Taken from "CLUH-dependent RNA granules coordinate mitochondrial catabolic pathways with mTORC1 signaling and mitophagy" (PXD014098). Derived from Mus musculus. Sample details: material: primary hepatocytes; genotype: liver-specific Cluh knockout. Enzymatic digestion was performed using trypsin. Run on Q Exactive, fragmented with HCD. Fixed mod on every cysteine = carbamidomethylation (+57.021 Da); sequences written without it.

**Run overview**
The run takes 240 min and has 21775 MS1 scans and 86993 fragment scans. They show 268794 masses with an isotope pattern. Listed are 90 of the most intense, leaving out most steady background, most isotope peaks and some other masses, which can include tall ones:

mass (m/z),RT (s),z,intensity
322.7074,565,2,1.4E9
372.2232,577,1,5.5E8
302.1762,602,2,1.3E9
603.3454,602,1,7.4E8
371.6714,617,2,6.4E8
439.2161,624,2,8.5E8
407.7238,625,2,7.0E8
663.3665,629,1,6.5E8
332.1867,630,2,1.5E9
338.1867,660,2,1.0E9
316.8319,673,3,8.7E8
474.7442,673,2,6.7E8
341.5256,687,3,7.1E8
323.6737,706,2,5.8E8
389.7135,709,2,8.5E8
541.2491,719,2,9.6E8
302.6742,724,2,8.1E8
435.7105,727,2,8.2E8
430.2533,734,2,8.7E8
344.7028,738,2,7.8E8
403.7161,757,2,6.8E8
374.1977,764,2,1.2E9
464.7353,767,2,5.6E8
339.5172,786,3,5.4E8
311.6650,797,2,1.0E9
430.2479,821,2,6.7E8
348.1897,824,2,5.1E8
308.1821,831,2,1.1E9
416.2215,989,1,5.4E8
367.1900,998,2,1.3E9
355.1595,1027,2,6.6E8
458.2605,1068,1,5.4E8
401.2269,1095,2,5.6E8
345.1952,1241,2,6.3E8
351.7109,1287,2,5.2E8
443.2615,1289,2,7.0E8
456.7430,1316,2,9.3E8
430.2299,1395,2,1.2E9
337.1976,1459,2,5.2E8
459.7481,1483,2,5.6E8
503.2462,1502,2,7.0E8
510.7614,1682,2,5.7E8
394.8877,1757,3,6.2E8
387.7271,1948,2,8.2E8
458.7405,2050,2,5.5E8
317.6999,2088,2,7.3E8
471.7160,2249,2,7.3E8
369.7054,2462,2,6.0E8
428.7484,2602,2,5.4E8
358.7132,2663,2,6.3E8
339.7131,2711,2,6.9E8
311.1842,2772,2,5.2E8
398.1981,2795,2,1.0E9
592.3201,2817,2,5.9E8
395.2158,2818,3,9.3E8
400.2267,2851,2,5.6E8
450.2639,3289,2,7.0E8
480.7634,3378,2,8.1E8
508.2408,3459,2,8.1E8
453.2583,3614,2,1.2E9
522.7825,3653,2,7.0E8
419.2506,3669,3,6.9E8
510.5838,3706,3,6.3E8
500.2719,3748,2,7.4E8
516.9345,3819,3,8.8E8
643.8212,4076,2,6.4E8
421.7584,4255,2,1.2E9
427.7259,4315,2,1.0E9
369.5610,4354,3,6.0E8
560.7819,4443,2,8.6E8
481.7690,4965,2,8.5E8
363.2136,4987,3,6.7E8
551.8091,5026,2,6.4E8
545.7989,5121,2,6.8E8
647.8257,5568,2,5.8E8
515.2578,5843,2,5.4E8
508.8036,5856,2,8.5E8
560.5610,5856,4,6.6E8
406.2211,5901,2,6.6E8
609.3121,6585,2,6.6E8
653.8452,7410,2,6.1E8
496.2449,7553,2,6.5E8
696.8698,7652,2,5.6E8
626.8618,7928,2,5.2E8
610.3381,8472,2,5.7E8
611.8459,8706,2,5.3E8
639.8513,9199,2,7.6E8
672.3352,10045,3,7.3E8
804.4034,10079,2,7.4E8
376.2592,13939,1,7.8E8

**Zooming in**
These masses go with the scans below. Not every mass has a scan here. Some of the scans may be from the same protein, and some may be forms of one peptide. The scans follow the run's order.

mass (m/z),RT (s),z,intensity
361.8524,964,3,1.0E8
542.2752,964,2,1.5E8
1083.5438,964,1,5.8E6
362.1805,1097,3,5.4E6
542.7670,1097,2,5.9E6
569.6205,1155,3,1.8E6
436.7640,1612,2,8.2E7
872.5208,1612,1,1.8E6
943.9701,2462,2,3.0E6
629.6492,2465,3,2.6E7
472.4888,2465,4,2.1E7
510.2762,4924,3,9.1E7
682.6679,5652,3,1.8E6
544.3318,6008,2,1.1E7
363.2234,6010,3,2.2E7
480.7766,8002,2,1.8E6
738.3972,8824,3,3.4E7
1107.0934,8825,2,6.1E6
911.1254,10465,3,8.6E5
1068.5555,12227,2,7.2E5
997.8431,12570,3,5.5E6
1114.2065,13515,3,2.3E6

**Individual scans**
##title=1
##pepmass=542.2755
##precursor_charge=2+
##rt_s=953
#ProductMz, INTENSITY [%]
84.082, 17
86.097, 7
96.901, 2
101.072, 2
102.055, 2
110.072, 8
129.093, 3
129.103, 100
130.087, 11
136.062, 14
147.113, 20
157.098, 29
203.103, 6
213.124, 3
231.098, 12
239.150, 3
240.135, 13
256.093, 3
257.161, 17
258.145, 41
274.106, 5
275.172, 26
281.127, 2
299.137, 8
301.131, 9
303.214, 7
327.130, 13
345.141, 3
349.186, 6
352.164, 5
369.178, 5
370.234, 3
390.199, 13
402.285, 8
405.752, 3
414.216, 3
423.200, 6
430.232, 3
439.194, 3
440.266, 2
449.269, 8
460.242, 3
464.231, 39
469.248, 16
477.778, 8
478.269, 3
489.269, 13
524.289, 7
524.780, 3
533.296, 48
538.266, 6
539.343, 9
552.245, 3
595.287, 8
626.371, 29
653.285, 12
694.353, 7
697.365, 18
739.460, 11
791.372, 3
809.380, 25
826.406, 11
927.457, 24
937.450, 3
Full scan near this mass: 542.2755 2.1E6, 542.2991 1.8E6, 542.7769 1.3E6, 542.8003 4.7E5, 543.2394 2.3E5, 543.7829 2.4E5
Peak labels:
| m/z | ion |
|---|---|
| 84.082 | K-17 immonium |
| 101.072 | Q immonium |
| 102.055 | E immonium |
| 110.072 | H immonium |
| 129.103 | a2 |
| 130.087 | y1-17 |
| 147.113 | y1 |
| 157.098 | b2 |
| 203.103 | TE-28 internal |
| 231.098 | TE internal |
| 240.135 | b3-18 |
| 257.161 | y2-18 |
| 258.145 | b3 |
| 275.172 | y2 |
| 349.186 | y6^2+ |
| 352.164 | HVD internal |
| 369.178 | b4-18 |
| 390.199 | y3 |
| 423.200 | AHVD internal |
| 439.194 | TEAH internal |
| 464.231 | y8^2+ |
| 489.269 | y4 |
| 595.287 | b6 |
| 694.353 | b7 |
| 697.365 | y6 |
| 791.372 | b8-18 |
| 809.380 | b8 |
| 826.406 | y7 |
| 927.457 | y8 |
Sequences that fit:
1. GVTEAHVDQK, confident
Further peaks fit a co-eluting peptide: EGSALSHVRK [z=2] - b3 274.106, y2 303.214, b4 345.141, y3 402.285, y4 539.343, y5 626.371, y6 739.460

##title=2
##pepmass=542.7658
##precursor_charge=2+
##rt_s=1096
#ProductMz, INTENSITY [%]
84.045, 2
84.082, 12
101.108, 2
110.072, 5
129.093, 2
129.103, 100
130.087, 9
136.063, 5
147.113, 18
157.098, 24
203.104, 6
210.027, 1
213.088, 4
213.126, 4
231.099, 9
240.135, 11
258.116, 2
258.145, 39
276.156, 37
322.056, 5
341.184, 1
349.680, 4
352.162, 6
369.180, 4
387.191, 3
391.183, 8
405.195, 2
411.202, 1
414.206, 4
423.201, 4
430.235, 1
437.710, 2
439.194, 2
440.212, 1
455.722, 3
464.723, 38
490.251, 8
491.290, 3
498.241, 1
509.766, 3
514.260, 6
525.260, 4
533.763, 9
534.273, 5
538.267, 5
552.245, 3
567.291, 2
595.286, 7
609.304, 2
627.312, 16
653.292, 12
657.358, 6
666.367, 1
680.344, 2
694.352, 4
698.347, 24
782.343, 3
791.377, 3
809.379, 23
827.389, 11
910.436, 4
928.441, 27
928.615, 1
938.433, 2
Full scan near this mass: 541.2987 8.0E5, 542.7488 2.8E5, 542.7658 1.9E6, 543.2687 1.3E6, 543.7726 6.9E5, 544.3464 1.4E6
Compared with scan 1, the neutral mass is about 0.98 Da heavier. The peaks in common include scan 1's b2, b3, b6, b7, b8 and y1. Shifted by that mass, divided by the ion's charge: that scan's y2 to 276.156, y3 to 391.183, y4 to 490.251, y6 to 698.347, y6^2+ to 349.680.
Peak labels:
| m/z | ion |
|---|---|
| 84.045 | E-18 immonium |
| 84.082 | K-17 immonium |
| 101.108 | K immonium |
| 110.072 | H immonium |
| 129.103 | a2 |
| 130.087 | y1-17 |
| 147.113 | y1 |
| 157.098 | b2 |
| 203.104 | TE-28 internal |
| 213.088 | TE-18 internal |
| 231.099 | TE internal |
| 240.135 | b3-18 |
| 258.145 | b3 |
| 276.156 | y2 |
| 349.680 | y6^2+ |
| 352.162 | HVD internal |
| 369.180 | b4-18 |
| 387.191 | b4 |
| 391.183 | y3 |
| 405.195 | b8^2+ |
| 423.201 | AHVD internal |
| 439.194 | TEAH internal |
| 440.212 | b5-18 |
| 455.722 | y8-18^2+ |
| 464.723 | y8^2+ |
| 490.251 | y4 |
| 514.260 | y9^2+ |
| 533.763 | prec-18^2+ |
| 567.291 | a6 |
| 595.286 | b6 |
| 609.304 | y5-18 |
| 627.312 | y5 |
| 680.344 | y6-18 |
| 694.352 | b7 |
| 698.347 | y6 |
| 791.377 | b8-18 |
| 809.379 | b8 |
| 827.389 | y7 |
| 910.436 | y8-18 |
| 928.441 | y8 |
| 938.433 | b9 |
Sequences that fit:
1. GVTEAHVDQ[+0.9840]K, confident

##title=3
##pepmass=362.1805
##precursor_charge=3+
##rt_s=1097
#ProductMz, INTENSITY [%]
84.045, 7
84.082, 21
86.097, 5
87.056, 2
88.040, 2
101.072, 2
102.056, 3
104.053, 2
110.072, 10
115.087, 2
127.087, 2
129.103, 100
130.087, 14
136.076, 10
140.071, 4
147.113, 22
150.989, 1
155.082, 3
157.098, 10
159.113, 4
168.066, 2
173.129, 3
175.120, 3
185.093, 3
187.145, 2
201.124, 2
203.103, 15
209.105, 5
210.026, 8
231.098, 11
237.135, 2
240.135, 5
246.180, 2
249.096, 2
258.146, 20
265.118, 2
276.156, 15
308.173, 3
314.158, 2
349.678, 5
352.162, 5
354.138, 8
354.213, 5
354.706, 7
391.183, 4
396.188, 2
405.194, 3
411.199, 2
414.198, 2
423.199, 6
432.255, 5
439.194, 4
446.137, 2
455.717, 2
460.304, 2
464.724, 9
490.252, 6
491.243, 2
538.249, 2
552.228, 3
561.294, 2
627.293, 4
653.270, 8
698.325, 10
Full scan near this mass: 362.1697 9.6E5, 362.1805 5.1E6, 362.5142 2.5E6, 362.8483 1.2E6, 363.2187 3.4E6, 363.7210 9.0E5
Same neutral mass as scan 2, in a different charge state and at about the same time. Recurring here: scan 2's b3, b8^2+, y1, y2, y3, y4, y6^2+ and y8^2+.
Peak labels:
| m/z | ion |
|---|---|
| 84.045 | E-18 immonium |
| 84.082 | K-17 immonium |
| 88.040 | D immonium |
| 102.056 | E immonium |
| 110.072 | H immonium |
| 129.103 | a2 |
| 130.087 | y1-17 |
| 147.113 | y1 |
| 157.098 | b2 |
| 173.129 | VT-28 internal |
| 201.124 | VT internal |
| 203.103 | TE-28 internal |
| 209.105 | AH internal |
| 231.098 | TE internal |
| 237.135 | HV internal |
| 240.135 | b3-18 |
| 258.146 | b3 |
| 276.156 | y2 |
| 308.173 | AHV internal |
| 314.158 | y5^2+ |
| 349.678 | y6^2+ |
| 352.162 | HVD internal |
| 391.183 | y3 |
| 396.188 | b8-18^2+ |
| 405.194 | b8^2+ |
| 414.198 | y7^2+ |
| 423.199 | AHVD internal |
| 439.194 | TEAH internal |
| 455.717 | y8-18^2+ |
| 464.724 | y8^2+ |
| 490.252 | y4 |
Sequences that fit:
1. GVTEAHVDQ[+0.9840]K, confident

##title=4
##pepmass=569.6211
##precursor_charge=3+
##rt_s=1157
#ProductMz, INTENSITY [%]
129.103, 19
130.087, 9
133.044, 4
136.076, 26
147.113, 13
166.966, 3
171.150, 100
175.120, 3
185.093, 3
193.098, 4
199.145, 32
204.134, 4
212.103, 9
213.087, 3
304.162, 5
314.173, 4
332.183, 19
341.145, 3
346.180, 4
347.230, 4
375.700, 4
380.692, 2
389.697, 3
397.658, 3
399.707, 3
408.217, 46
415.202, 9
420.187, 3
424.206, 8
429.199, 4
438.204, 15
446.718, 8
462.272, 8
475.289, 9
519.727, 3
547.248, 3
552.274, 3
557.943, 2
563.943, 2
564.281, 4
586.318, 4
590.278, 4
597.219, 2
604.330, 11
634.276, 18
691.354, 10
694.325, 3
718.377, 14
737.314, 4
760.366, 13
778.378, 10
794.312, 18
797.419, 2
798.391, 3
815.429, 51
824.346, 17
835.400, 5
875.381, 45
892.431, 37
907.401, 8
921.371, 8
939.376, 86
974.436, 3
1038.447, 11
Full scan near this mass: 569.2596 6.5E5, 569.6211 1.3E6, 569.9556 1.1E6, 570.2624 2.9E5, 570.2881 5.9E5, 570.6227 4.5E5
Peak labels:
| m/z | ion |
|---|---|
| 129.103 | y1-18 |
| 130.087 | y1-17 |
| 136.076 | Y immonium |
| 147.113 | y1 |
| 341.145 | PNE internal |
| 346.180 | b6^2+ |
| 347.230 | y3 |
| 380.692 | b7-18^2+ |
| 389.697 | b7^2+ |
| 399.707 | y8-17^2+ |
| 408.217 | y8^2+ |
| 438.204 | b8-17^2+ |
| 446.718 | b8^2+ |
| 475.289 | y5 |
| 563.943 | prec-17^3+ |
| 564.281 | prec-17^3+ isotope |
| 586.318 | y6-18 |
| 604.330 | y6 |
| 691.354 | b6 |
| 718.377 | y7 |
| 797.419 | y8-18 |
| 815.429 | y8 |
| 892.431 | b8 |
Sequences that fit:
1. RKGEGYSNPNEGATVK, confident
Further peaks fit a co-eluting peptide: VVDSM[+15.9949]DNVDK [z=2] - b2 199.145, b3 314.173, y5 590.278, y6 737.314, y7 824.346, y8 939.376, y9 1038.447

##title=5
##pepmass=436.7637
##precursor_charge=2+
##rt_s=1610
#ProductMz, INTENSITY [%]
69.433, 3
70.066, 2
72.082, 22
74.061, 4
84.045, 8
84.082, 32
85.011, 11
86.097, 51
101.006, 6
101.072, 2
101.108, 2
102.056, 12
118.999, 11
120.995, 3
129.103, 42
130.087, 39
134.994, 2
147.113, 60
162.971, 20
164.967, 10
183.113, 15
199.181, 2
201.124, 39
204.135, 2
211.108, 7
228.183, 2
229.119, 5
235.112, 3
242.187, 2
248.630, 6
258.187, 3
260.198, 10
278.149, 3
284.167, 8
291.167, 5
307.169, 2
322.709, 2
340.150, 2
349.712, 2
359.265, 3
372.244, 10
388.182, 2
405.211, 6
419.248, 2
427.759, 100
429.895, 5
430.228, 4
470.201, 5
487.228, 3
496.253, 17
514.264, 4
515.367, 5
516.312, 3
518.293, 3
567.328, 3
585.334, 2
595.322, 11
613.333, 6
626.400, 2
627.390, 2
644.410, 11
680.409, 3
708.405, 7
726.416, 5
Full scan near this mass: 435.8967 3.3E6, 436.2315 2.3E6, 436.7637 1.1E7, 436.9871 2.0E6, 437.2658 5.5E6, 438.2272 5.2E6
Peak labels:
| m/z | ion |
|---|---|
| 72.082 | V immonium |
| 84.045 | E-18 immonium |
| 84.082 | K-17 immonium |
| 86.097 | L/I immonium |
| 101.108 | K immonium |
| 102.056 | a1 |
| 129.103 | y1-18 |
| 130.087 | y1-17 |
| 147.113 | y1 |
| 201.124 | a2 |
| 211.108 | b2-18 |
| 229.119 | b2 |
| 242.187 | y2-18 |
| 248.630 | b4-18^2+ |
| 258.187 | y4^2+ |
| 260.198 | y2 |
| 307.169 | b5^2+ |
| 322.709 | y5^2+ |
| 340.150 | b3-18 |
| 359.265 | y3 |
| 372.244 | y6^2+ |
| 427.759 | prec-18^2+ |
| 496.253 | b4-18 |
| 514.264 | b4 |
| 515.367 | y4 |
| 585.334 | a5 |
| 595.322 | b5-18 |
| 613.333 | b5 |
| 626.400 | y5-18 |
| 627.390 | y5-17 |
| 644.410 | y5 |
| 708.405 | b6-18 |
| 726.416 | b6 |
Sequences that fit:
1. EVERVLK, confident

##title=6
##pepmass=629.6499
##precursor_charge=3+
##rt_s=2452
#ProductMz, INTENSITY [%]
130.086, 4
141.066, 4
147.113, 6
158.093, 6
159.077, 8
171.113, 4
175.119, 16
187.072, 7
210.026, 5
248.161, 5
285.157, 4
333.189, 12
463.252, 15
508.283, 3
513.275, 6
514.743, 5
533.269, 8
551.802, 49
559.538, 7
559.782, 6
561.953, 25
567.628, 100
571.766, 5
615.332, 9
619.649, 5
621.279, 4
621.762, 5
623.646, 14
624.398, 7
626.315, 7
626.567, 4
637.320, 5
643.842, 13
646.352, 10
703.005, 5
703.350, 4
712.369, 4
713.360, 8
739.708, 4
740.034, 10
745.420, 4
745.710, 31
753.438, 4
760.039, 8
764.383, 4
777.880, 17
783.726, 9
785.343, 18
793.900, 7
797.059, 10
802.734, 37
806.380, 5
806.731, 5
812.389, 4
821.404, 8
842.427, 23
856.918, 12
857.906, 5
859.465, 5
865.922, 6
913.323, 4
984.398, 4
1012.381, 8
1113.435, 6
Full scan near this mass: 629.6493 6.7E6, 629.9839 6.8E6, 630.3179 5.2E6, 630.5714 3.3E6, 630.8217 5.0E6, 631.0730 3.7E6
Peak labels:
| m/z | ion |
|---|---|
| 158.093 | y1-17 |
| 159.077 | a2 |
| 175.119 | y1 |
| 187.072 | b2 |
| 333.189 | y3 |
| 508.283 | y9^2+ |
| 514.743 | b9^2+ |
| 533.269 | y5 |
| 551.802 | y10^2+ |
| 567.628 | y15^3+ |
| 571.766 | b10^2+ |
| 623.646 | prec-18^3+ |
| 646.352 | y6 |
| 713.360 | b13^2+ |
| 745.420 | y7 |
| 777.880 | b14^2+ |
| 785.343 | b7 |
| 793.900 | y14-17^2+ |
| 812.389 | b15-18^2+ |
| 821.404 | b15^2+ |
| 856.918 | b16^2+ |
| 859.465 | y8 |
Sequences that fit:
1. GEPSERESRNVLAESAR, confident

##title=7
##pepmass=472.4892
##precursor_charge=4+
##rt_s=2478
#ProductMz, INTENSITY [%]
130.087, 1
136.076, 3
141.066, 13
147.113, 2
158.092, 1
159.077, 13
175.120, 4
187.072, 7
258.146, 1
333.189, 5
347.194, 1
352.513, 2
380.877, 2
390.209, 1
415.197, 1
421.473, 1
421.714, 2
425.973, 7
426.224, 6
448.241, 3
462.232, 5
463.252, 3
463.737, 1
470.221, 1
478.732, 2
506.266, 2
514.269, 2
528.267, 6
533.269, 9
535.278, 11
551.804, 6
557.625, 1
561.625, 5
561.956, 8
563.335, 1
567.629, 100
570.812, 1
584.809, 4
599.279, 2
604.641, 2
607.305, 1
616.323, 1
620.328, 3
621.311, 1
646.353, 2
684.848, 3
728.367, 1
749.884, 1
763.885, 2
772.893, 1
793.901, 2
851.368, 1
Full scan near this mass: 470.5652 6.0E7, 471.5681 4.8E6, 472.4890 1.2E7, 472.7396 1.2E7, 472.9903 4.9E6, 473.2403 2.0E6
Same neutral mass as scan 6, in a different charge state and at about the same time. The peaks in common include scan 6's b2, y1, y3, y5, y6, y10^2+ and y15^3+.
Peak labels:
| m/z | ion |
|---|---|
| 158.092 | y1-17 |
| 159.077 | a2 |
| 175.120 | y1 |
| 187.072 | b2 |
| 333.189 | y3 |
| 415.197 | ERE internal |
| 425.973 | y15^4+ |
| 426.224 | y15^4+ isotope |
| 462.232 | y4 |
| 463.252 | y12^3+ |
| 506.266 | y13^3+ |
| 533.269 | y5 |
| 535.278 | y14^3+ |
| 551.804 | y10^2+ |
| 567.629 | y15^3+ |
| 599.279 | PSERE internal |
| 616.323 | y11^2+ |
| 646.353 | y6 |
| 793.901 | y14-17^2+ |
Sequences that fit:
1. GEPSERESRNVLAESAR, confident

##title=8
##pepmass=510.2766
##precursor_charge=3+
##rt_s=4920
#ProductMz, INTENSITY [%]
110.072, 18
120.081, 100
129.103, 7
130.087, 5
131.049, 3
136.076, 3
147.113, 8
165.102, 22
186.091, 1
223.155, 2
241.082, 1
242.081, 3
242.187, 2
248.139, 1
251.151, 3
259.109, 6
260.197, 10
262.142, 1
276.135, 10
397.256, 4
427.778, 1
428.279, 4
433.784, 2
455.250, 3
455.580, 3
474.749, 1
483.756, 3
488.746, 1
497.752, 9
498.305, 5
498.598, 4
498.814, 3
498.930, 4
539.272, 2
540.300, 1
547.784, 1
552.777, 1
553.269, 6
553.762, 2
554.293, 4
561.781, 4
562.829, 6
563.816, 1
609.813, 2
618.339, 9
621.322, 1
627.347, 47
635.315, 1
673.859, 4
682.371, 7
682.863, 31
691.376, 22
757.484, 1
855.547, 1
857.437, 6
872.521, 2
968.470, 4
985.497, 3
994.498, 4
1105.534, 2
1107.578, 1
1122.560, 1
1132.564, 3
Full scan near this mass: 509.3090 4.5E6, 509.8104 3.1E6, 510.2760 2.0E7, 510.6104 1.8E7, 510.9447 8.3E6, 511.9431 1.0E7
Peak labels:
| m/z | ion |
|---|---|
| 110.072 | H immonium |
| 120.081 | F immonium |
| 129.103 | y1-18 |
| 130.087 | y1-17 |
| 147.113 | y1 |
| 223.155 | LH-28 internal |
| 242.187 | y2-18 |
| 248.139 | a2 |
| 251.151 | LH internal |
| 259.109 | b2-17 |
| 260.197 | y2 |
| 276.135 | b2 |
| 397.256 | y3 |
| 433.784 | y7^2+ |
| 498.305 | y8^2+ |
| 562.829 | y9^2+ |
| 618.339 | y10-18^2+ |
| 627.347 | y10^2+ |
| 635.315 | b10^2+ |
| 682.371 | y11-18^2+ |
| 691.376 | y11^2+ |
| 1132.564 | b9 |
Sequences that fit:
1. FQEEERSLLHLK, confident

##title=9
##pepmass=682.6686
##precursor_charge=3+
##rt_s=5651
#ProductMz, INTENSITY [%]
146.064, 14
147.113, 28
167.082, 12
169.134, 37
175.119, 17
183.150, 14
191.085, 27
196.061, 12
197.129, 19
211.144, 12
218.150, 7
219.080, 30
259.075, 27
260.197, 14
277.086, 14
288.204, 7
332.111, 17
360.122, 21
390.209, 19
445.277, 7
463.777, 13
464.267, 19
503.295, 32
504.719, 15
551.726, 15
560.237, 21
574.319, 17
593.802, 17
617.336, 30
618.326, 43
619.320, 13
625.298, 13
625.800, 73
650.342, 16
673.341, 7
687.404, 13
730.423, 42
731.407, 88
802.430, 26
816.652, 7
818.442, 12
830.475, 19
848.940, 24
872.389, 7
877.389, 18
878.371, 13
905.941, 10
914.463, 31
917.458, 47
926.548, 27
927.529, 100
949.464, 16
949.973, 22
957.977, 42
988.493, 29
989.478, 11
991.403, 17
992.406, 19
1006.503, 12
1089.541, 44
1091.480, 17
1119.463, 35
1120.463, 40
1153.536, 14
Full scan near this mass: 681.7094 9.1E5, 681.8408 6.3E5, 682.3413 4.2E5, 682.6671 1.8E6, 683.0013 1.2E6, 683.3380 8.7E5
Peak labels: -
Sequences that fit: not identified

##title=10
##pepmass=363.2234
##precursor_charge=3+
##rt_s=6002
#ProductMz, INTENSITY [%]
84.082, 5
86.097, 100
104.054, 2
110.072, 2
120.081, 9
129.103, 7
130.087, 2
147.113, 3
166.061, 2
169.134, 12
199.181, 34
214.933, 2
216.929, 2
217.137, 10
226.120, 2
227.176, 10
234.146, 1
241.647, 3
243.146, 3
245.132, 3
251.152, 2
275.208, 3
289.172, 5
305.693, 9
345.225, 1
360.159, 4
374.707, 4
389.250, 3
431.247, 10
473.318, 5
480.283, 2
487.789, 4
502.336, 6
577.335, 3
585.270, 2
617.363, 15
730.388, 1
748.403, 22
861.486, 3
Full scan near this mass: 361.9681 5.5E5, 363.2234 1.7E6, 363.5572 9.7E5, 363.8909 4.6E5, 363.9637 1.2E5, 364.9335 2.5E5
Peak labels:
| m/z | ion |
|---|---|
| 84.082 | K-17 immonium |
| 86.097 | L/I immonium |
| 104.054 | M immonium |
| 129.103 | y1-18 |
| 130.087 | y1-17 |
| 147.113 | y1 |
| 199.181 | a2 |
| 217.137 | LM-28 internal |
| 227.176 | b2 |
| 243.146 | NK internal |
| 245.132 | LM internal |
| 275.208 | y2 |
| 360.159 | LMD internal |
| 374.707 | y6^2+ |
| 389.250 | y3 |
| 431.247 | y7^2+ |
| 487.789 | y8^2+ |
| 502.336 | y4 |
| 617.363 | y5 |
| 730.388 | y6-18 |
| 748.403 | y6 |
| 861.486 | y7 |
Sequences that fit:
1. ILLMDLNKK, confident

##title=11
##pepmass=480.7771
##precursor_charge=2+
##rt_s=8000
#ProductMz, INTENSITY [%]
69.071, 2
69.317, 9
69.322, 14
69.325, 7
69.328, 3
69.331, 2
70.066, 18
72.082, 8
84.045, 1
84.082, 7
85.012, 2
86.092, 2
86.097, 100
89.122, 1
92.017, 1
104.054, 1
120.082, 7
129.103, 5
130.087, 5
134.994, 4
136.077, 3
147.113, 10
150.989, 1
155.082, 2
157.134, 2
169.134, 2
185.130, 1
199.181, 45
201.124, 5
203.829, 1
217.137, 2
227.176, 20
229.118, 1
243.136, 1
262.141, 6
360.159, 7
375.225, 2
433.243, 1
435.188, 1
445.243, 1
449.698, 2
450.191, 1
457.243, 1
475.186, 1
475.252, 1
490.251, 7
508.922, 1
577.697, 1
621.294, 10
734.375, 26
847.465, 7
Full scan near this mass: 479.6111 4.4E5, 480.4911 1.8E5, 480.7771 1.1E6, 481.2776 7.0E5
Against scan 10, this peptide measures about 127.11 Da lighter. Recurring here: scan 10's b2 and y1. Moved by the same mass: scan 10's y3 to 262.141 (y2 here), y4 to 375.225 (y3 here), y5 to 490.251 (y4 here), y6 to 621.294 (y5 here), y7 to 734.375 (y6 here).
Peak labels:
| m/z | ion |
|---|---|
| 84.082 | K-17 immonium |
| 86.097 | L/I immonium |
| 104.054 | M immonium |
| 129.103 | y1-18 |
| 130.087 | y1-17 |
| 147.113 | y1 |
| 199.181 | a2 |
| 201.124 | DL-28 internal |
| 227.176 | b2 |
| 229.118 | DL internal |
| 262.141 | y2 |
| 360.159 | LMD internal |
| 375.225 | y3 |
| 475.186 | MDLN[+0.9840] internal |
| 490.251 | y4 |
| 621.294 | y5 |
| 734.375 | y6 |
| 847.465 | y7 |
Sequences that fit:
1. ILLMDLN[+0.9840]K, confident

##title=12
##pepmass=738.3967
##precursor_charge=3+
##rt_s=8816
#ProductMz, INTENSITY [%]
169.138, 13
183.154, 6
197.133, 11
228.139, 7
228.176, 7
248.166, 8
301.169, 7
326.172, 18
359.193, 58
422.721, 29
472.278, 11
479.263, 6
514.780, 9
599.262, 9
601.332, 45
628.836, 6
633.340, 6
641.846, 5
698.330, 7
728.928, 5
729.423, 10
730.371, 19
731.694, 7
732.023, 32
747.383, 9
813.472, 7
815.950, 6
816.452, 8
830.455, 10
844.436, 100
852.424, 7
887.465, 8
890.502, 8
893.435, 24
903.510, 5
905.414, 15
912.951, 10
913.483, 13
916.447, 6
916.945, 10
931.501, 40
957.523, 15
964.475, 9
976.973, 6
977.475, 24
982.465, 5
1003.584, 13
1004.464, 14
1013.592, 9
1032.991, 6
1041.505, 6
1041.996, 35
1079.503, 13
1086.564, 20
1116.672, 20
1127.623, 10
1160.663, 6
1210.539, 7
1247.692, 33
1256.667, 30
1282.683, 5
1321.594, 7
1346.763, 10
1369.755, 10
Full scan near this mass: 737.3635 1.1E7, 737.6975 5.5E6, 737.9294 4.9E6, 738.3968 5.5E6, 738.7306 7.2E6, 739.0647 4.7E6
Peak labels:
| m/z | ion |
|---|---|
| 326.172 | PVE internal |
| 422.721 | y7^2+ |
| 479.263 | y8^2+ |
| 514.780 | b9^2+ |
| 599.262 | PNCNL internal |
| 628.836 | b11^2+ |
| 633.340 | y5 |
| 641.846 | y11^2+ |
| 698.330 | PNCNLV internal |
| 747.383 | y6 |
| 830.455 | b7 |
| 844.436 | y7 |
| 903.510 | a8 |
| 913.483 | b8-18 |
| 931.501 | b8 |
| 957.523 | y8 |
| 1086.564 | y9 |
| 1127.623 | b10 |
| 1256.667 | b11 |
| 1282.683 | y11 |
| 1369.755 | b12 |
Sequences that fit:
1. LNAFREVTPVELPNCNLVK, probable
Further peaks fit a co-eluting peptide: FFDHSGTLVMDAYEPEISR [z=3] - y5 601.332, y6 730.371, y7 893.435, b8 905.414, y8 964.475, y9 1079.503, y10 1210.539, b12 1321.594

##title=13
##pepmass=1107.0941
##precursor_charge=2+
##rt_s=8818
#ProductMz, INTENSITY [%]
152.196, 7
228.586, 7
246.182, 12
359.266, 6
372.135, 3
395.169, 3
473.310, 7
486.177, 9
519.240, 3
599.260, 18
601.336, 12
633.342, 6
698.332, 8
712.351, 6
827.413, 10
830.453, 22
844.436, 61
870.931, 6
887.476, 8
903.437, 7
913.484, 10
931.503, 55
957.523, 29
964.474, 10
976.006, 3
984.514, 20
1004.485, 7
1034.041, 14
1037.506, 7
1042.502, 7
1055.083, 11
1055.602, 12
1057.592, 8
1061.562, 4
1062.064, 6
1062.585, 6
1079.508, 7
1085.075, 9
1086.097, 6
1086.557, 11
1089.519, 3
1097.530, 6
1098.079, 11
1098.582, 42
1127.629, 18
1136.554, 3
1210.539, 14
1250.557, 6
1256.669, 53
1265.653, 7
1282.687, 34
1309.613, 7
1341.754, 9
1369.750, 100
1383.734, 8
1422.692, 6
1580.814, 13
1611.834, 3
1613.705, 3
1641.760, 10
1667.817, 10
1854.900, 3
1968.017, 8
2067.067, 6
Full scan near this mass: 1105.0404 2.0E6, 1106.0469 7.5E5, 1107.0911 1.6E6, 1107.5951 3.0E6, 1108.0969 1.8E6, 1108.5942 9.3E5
The same neutral mass as scan 12, at another charge and at about the same time. Recurring here: scan 12's b10, b11, b12, y5, y7, y8, y9 and y11.
Peak labels:
| m/z | ion |
|---|---|
| 246.182 | y2 |
| 359.266 | y3 |
| 372.135 | PNC internal |
| 473.310 | y4 |
| 486.177 | PNCN internal |
| 599.260 | PNCNL internal |
| 633.342 | y5 |
| 698.332 | PNCNLV internal |
| 827.413 | y7-17 |
| 830.453 | b7 |
| 844.436 | y7 |
| 913.484 | b8-18 |
| 931.503 | b8 |
| 957.523 | y8 |
| 976.006 | b17-17^2+ |
| 984.514 | b17^2+ |
| 1034.041 | b18^2+ |
| 1086.557 | y9 |
| 1098.079 | prec-18^2+ |
| 1098.582 | prec-17^2+ |
| 1127.629 | b10 |
| 1256.669 | b11 |
| 1265.653 | y11-17 |
| 1282.687 | y11 |
| 1341.754 | a12 |
| 1369.750 | b12 |
| 1383.734 | y12 |
| 1611.834 | y14 |
| 1854.900 | b16 |
| 1968.017 | b17 |
| 2067.067 | b18 |
Sequences that fit:
1. LNAFREVTPVELPNCNLVK, confident

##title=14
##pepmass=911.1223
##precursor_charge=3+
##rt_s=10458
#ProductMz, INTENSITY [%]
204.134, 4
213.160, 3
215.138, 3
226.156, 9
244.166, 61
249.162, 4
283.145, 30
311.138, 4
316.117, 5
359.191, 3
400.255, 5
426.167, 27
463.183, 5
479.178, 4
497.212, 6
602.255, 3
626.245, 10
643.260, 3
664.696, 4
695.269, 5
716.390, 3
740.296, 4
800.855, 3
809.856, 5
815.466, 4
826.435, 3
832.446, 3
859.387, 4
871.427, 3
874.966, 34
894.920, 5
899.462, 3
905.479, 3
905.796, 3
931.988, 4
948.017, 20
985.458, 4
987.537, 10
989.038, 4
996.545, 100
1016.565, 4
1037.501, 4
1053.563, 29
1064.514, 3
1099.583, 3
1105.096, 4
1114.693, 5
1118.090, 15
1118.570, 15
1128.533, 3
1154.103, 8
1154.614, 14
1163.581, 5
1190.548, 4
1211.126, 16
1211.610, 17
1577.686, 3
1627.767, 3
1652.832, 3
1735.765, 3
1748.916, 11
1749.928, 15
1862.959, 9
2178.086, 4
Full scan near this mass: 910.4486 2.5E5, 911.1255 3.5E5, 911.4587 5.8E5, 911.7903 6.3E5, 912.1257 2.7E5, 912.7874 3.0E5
Peak labels:
| m/z | ion |
|---|---|
| 213.160 | VL internal |
| 226.156 | y2-18 |
| 244.166 | y2 |
| 283.145 | a2 |
| 311.138 | b2 |
| 316.117 | DAE internal |
| 359.191 | y3 |
| 426.167 | b3 |
| 479.178 | YDAE internal |
| 497.212 | b4 |
| 626.245 | b5 |
| 740.296 | b6 |
| 948.017 | y17^2+ |
| 987.537 | y18-18^2+ |
| 996.545 | y18^2+ |
| 1053.563 | y19^2+ |
| 1118.090 | y20^2+ |
| 1211.126 | y22^2+ |
Sequences that fit:
1. FYDAENPPGSEVLRIQNILSEDPK, probable

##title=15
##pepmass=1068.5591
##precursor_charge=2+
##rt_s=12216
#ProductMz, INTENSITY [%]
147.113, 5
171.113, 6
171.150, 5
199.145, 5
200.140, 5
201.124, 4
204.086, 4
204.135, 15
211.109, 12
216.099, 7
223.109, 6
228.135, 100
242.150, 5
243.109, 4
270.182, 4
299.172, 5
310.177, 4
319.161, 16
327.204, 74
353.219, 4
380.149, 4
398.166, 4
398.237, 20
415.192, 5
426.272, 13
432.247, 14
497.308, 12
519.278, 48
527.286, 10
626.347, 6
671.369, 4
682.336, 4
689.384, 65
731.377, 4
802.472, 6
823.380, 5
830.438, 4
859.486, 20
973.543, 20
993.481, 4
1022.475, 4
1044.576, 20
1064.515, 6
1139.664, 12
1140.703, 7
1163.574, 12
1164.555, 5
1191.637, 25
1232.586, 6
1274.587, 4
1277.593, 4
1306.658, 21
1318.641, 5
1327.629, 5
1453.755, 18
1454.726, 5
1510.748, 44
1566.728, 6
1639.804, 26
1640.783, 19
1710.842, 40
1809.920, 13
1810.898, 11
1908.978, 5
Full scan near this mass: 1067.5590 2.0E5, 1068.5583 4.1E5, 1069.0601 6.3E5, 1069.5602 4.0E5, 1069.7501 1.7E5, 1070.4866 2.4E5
Peak labels:
| m/z | ion |
|---|---|
| 147.113 | y1 |
| 171.113 | VA internal |
| 171.150 | VV-28 internal |
| 199.145 | VV internal |
| 200.140 | a2 |
| 201.124 | IS internal |
| 204.135 | y2 |
| 211.109 | b2-17 |
| 228.135 | b2 |
| 243.109 | ANG internal |
| 270.182 | VVA internal |
| 310.177 | b3-17 |
| 319.161 | y3 |
| 327.204 | b3 |
| 426.272 | b4 |
| 432.247 | y4 |
| 497.308 | b5 |
| 519.278 | y5 |
| 626.347 | b6 |
| 671.369 | y7-18 |
| 689.384 | y7 |
| 802.472 | y8 |
| 830.438 | b8 |
| 859.486 | y9 |
| 973.543 | y10 |
| 1044.576 | y11 |
| 1163.574 | b11 |
| 1191.637 | y12 |
| 1306.658 | y13 |
| 1453.755 | y14 |
| 1510.748 | y15 |
| 1639.804 | y16 |
| 1710.842 | y17 |
| 1809.920 | y18 |
| 1908.978 | y19 |
Sequences that fit:
1. VQVVAEGFDFANGIGISLDGK, probable

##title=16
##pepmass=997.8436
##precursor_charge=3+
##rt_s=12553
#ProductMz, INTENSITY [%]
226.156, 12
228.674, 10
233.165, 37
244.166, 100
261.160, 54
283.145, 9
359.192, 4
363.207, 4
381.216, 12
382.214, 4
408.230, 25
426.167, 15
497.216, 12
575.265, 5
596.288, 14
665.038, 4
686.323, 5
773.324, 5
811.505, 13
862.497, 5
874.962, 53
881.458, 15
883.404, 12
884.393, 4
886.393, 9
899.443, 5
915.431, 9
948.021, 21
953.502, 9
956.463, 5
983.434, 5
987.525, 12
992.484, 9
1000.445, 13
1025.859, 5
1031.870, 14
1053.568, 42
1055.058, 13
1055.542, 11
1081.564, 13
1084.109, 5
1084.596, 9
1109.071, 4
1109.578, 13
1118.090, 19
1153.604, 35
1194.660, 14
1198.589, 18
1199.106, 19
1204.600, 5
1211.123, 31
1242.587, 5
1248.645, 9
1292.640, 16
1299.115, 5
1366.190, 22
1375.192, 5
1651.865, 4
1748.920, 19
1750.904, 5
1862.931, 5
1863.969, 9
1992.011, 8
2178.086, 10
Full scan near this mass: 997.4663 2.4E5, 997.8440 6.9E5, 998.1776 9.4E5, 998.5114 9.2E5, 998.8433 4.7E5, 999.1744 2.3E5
Compared with scan 14, this peptide measures about 260.16 Da heavier. Recurring here: scan 14's y2, y3, y17^2+, y19^2+, y20^2+ and y22^2+. Moved by the same mass: scan 14's b3 to 686.323 (b5 here), b5 to 886.393 (b7 here), b6 to 1000.445 (b8 here).
Peak labels:
| m/z | ion |
|---|---|
| 226.156 | y2-18 |
| 233.165 | a2 |
| 244.166 | y2 |
| 261.160 | b2 |
| 359.192 | y3 |
| 408.230 | b3 |
| 426.167 | FYD internal |
| 575.265 | y5 |
| 686.323 | b5 |
| 886.393 | b7 |
| 948.021 | y17^2+ |
| 1000.445 | b8 |
| 1053.568 | y19^2+ |
| 1109.071 | y20-18^2+ |
| 1109.578 | y20-17^2+ |
| 1118.090 | y20^2+ |
| 1153.604 | y21^2+ |
| 1211.123 | y22^2+ |
| 1292.640 | y23^2+ |
| 1366.190 | y24^2+ |
Sequences that fit:
1. IFFYDAENPPGSEVLRIQNILSEDPK, probable

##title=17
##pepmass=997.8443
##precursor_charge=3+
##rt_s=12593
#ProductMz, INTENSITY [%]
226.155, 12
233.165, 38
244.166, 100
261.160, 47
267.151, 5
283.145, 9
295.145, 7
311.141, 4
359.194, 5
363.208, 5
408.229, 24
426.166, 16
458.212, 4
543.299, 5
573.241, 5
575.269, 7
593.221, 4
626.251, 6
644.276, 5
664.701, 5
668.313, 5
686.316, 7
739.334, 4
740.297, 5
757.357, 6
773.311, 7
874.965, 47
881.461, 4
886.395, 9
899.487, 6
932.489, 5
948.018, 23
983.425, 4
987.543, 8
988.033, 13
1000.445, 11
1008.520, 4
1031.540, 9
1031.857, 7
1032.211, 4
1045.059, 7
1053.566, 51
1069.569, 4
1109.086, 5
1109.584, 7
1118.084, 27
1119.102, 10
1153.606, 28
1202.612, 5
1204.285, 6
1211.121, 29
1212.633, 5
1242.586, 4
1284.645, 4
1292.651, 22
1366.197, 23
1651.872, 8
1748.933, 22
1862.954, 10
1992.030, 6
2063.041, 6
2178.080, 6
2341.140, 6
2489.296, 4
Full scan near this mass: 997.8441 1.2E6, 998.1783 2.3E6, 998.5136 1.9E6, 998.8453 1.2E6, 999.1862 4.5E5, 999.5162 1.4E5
Same precursor as scan 16. The peaks in common include scan 16's y5, y17^2+, y19^2+, y20^2+, y21^2+, y22^2+, y23^2+ and y24^2+.
Peak labels:
| m/z | ion |
|---|---|
| 226.155 | y2-18 |
| 233.165 | a2 |
| 244.166 | y2 |
| 261.160 | b2 |
| 267.151 | FF-28 internal |
| 283.145 | FY-28 internal |
| 295.145 | FF internal |
| 311.141 | FY internal |
| 359.194 | y3 |
| 408.229 | b3 |
| 426.166 | FYD internal |
| 458.212 | FFY internal |
| 575.269 | y5 |
| 668.313 | b5-18 |
| 686.316 | b5 |
| 757.357 | b6 |
| 886.395 | b7 |
| 899.487 | y16^2+ |
| 948.018 | y17^2+ |
| 983.425 | b8-17 |
| 987.543 | y18-18^2+ |
| 988.033 | y18-17^2+ |
| 1000.445 | b8 |
| 1045.059 | y19-17^2+ |
| 1053.566 | y19^2+ |
| 1109.086 | y20-18^2+ |
| 1109.584 | y20-18^2+ isotope |
| 1118.084 | y20^2+ |
| 1153.606 | y21^2+ |
| 1202.612 | y22-17^2+ |
| 1211.121 | y22^2+ |
| 1292.651 | y23^2+ |
| 1366.197 | y24^2+ |
Sequences that fit:
1. IFFYDAENPPGSEVLRIQNILSEDPK, probable

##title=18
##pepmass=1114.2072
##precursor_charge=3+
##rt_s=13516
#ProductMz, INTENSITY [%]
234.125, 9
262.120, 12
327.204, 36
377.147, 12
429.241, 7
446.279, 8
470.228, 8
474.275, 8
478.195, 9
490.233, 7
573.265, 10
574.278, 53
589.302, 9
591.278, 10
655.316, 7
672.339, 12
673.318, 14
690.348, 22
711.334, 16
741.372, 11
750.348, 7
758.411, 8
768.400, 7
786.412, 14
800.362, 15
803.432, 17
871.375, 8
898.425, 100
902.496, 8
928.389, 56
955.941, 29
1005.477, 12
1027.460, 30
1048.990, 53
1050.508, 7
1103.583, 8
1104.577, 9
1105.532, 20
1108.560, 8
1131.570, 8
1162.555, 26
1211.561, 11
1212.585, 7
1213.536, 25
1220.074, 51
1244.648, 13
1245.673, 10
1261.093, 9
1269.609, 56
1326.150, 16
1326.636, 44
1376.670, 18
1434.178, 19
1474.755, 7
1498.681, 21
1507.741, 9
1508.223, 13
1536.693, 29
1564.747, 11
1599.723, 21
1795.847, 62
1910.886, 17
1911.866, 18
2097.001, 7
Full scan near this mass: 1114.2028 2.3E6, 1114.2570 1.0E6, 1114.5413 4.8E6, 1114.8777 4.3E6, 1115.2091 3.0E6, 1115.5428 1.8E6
Peak labels:
| m/z | ion |
|---|---|
| 234.125 | NF-28 internal |
| 262.120 | NF internal |
| 327.204 | b3 |
| 377.147 | NFD internal |
| 446.279 | a4 |
| 470.228 | PVTGD internal |
| 474.275 | b4 |
| 478.195 | NFDT internal |
| 490.233 | LNFD internal |
| 574.278 | y5 |
| 589.302 | b5 |
| 672.339 | b6-18 |
| 673.318 | b6-17 |
| 690.348 | b6 |
| 711.334 | y6 |
| 786.412 | b7-17 |
| 800.362 | y14^2+ |
| 803.432 | b7 |
| 871.375 | y7 |
| 898.425 | y16^2+ |
| 902.496 | b8 |
| 928.389 | y8 |
| 955.941 | y17^2+ |
| 1005.477 | y18^2+ |
| 1027.460 | y9 |
| 1048.990 | y19^2+ |
| 1103.583 | a10 |
| 1104.577 | a10 isotope |
| 1105.532 | y20^2+ |
| 1131.570 | b10 |
| 1162.555 | y21^2+ |
| 1211.561 | y22-17^2+ |
| 1213.536 | y10 |
| 1220.074 | y22^2+ |
| 1244.648 | b11 |
| 1261.093 | y23-17^2+ |
| 1269.609 | y23^2+ |
| 1326.150 | y24^2+ |
| 1326.636 | y11 |
| 1376.670 | y25^2+ |
| 1434.178 | y26^2+ |
| 1498.681 | y13 |
| 1564.747 | y28^2+ |
| 1599.723 | y14 |
| 1795.847 | y16 |
| 1910.886 | y17 |
| 2097.001 | y19 |
Sequences that fit:
1. VLNFDTLVDNISVDPVTGDLWVGCHPNGMR, confident

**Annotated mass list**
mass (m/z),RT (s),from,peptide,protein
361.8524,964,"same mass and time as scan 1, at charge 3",GVTEAHVDQK,Gatd3
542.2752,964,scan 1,GVTEAHVDQK,Gatd3
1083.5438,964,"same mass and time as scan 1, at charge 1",GVTEAHVDQK,Gatd3
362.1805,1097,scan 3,GVTEAHVDQ[+0.9840]K,Gatd3
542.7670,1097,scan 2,GVTEAHVDQ[+0.9840]K,Gatd3
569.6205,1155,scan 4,RKGEGYSNPNEGATVK,Fkbp5
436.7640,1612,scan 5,EVERVLK,Gatd3
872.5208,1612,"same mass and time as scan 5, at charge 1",EVERVLK,Gatd3
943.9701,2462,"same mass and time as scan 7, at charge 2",GEPSERESRNVLAESAR,Gatd3
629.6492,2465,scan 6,GEPSERESRNVLAESAR,Gatd3
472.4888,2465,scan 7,GEPSERESRNVLAESAR,Gatd3
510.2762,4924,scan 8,FQEEERSLLHLK,Pon1
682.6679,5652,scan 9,unknown,-
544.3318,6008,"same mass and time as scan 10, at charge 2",ILLMDLNKK,Pon1
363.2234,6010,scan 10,ILLMDLNKK,Pon1
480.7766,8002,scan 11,ILLMDLN[+0.9840]K,Pon1
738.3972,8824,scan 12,LNAFREVTPVELPNCNLVK,Pon1
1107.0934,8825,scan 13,LNAFREVTPVELPNCNLVK,Pon1
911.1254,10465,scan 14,FYDAENPPGSEVLRIQNILSEDPK,Pon1
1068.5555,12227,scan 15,VQVVAEGFDFANGIGISLDGK,Pon1
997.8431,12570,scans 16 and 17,IFFYDAENPPGSEVLRIQNILSEDPK,Pon1
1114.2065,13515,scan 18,VLNFDTLVDNISVDPVTGDLWVGCHPNGMR,Pon1

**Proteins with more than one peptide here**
- Scans 1, 2, 3, 5, 6 and 7: 3 peptides of Glutamine amidotransferase-like class 1 domain-containing protein 3, mitochondrial (Gatd3, Q9D172). These scans cover residues 93-109, 156-162 and 222-231 of its 266 residues.
- Scans 8, 10, 11, 12, 13, 14, 15, 16, 17 and 18: 8 peptides of Serum paraoxonase/arylesterase 1 (Pon1, P52430). These scans cover residues 28-46, 85-93, 146-157, 213-233 and 261-316 of its 355 residues.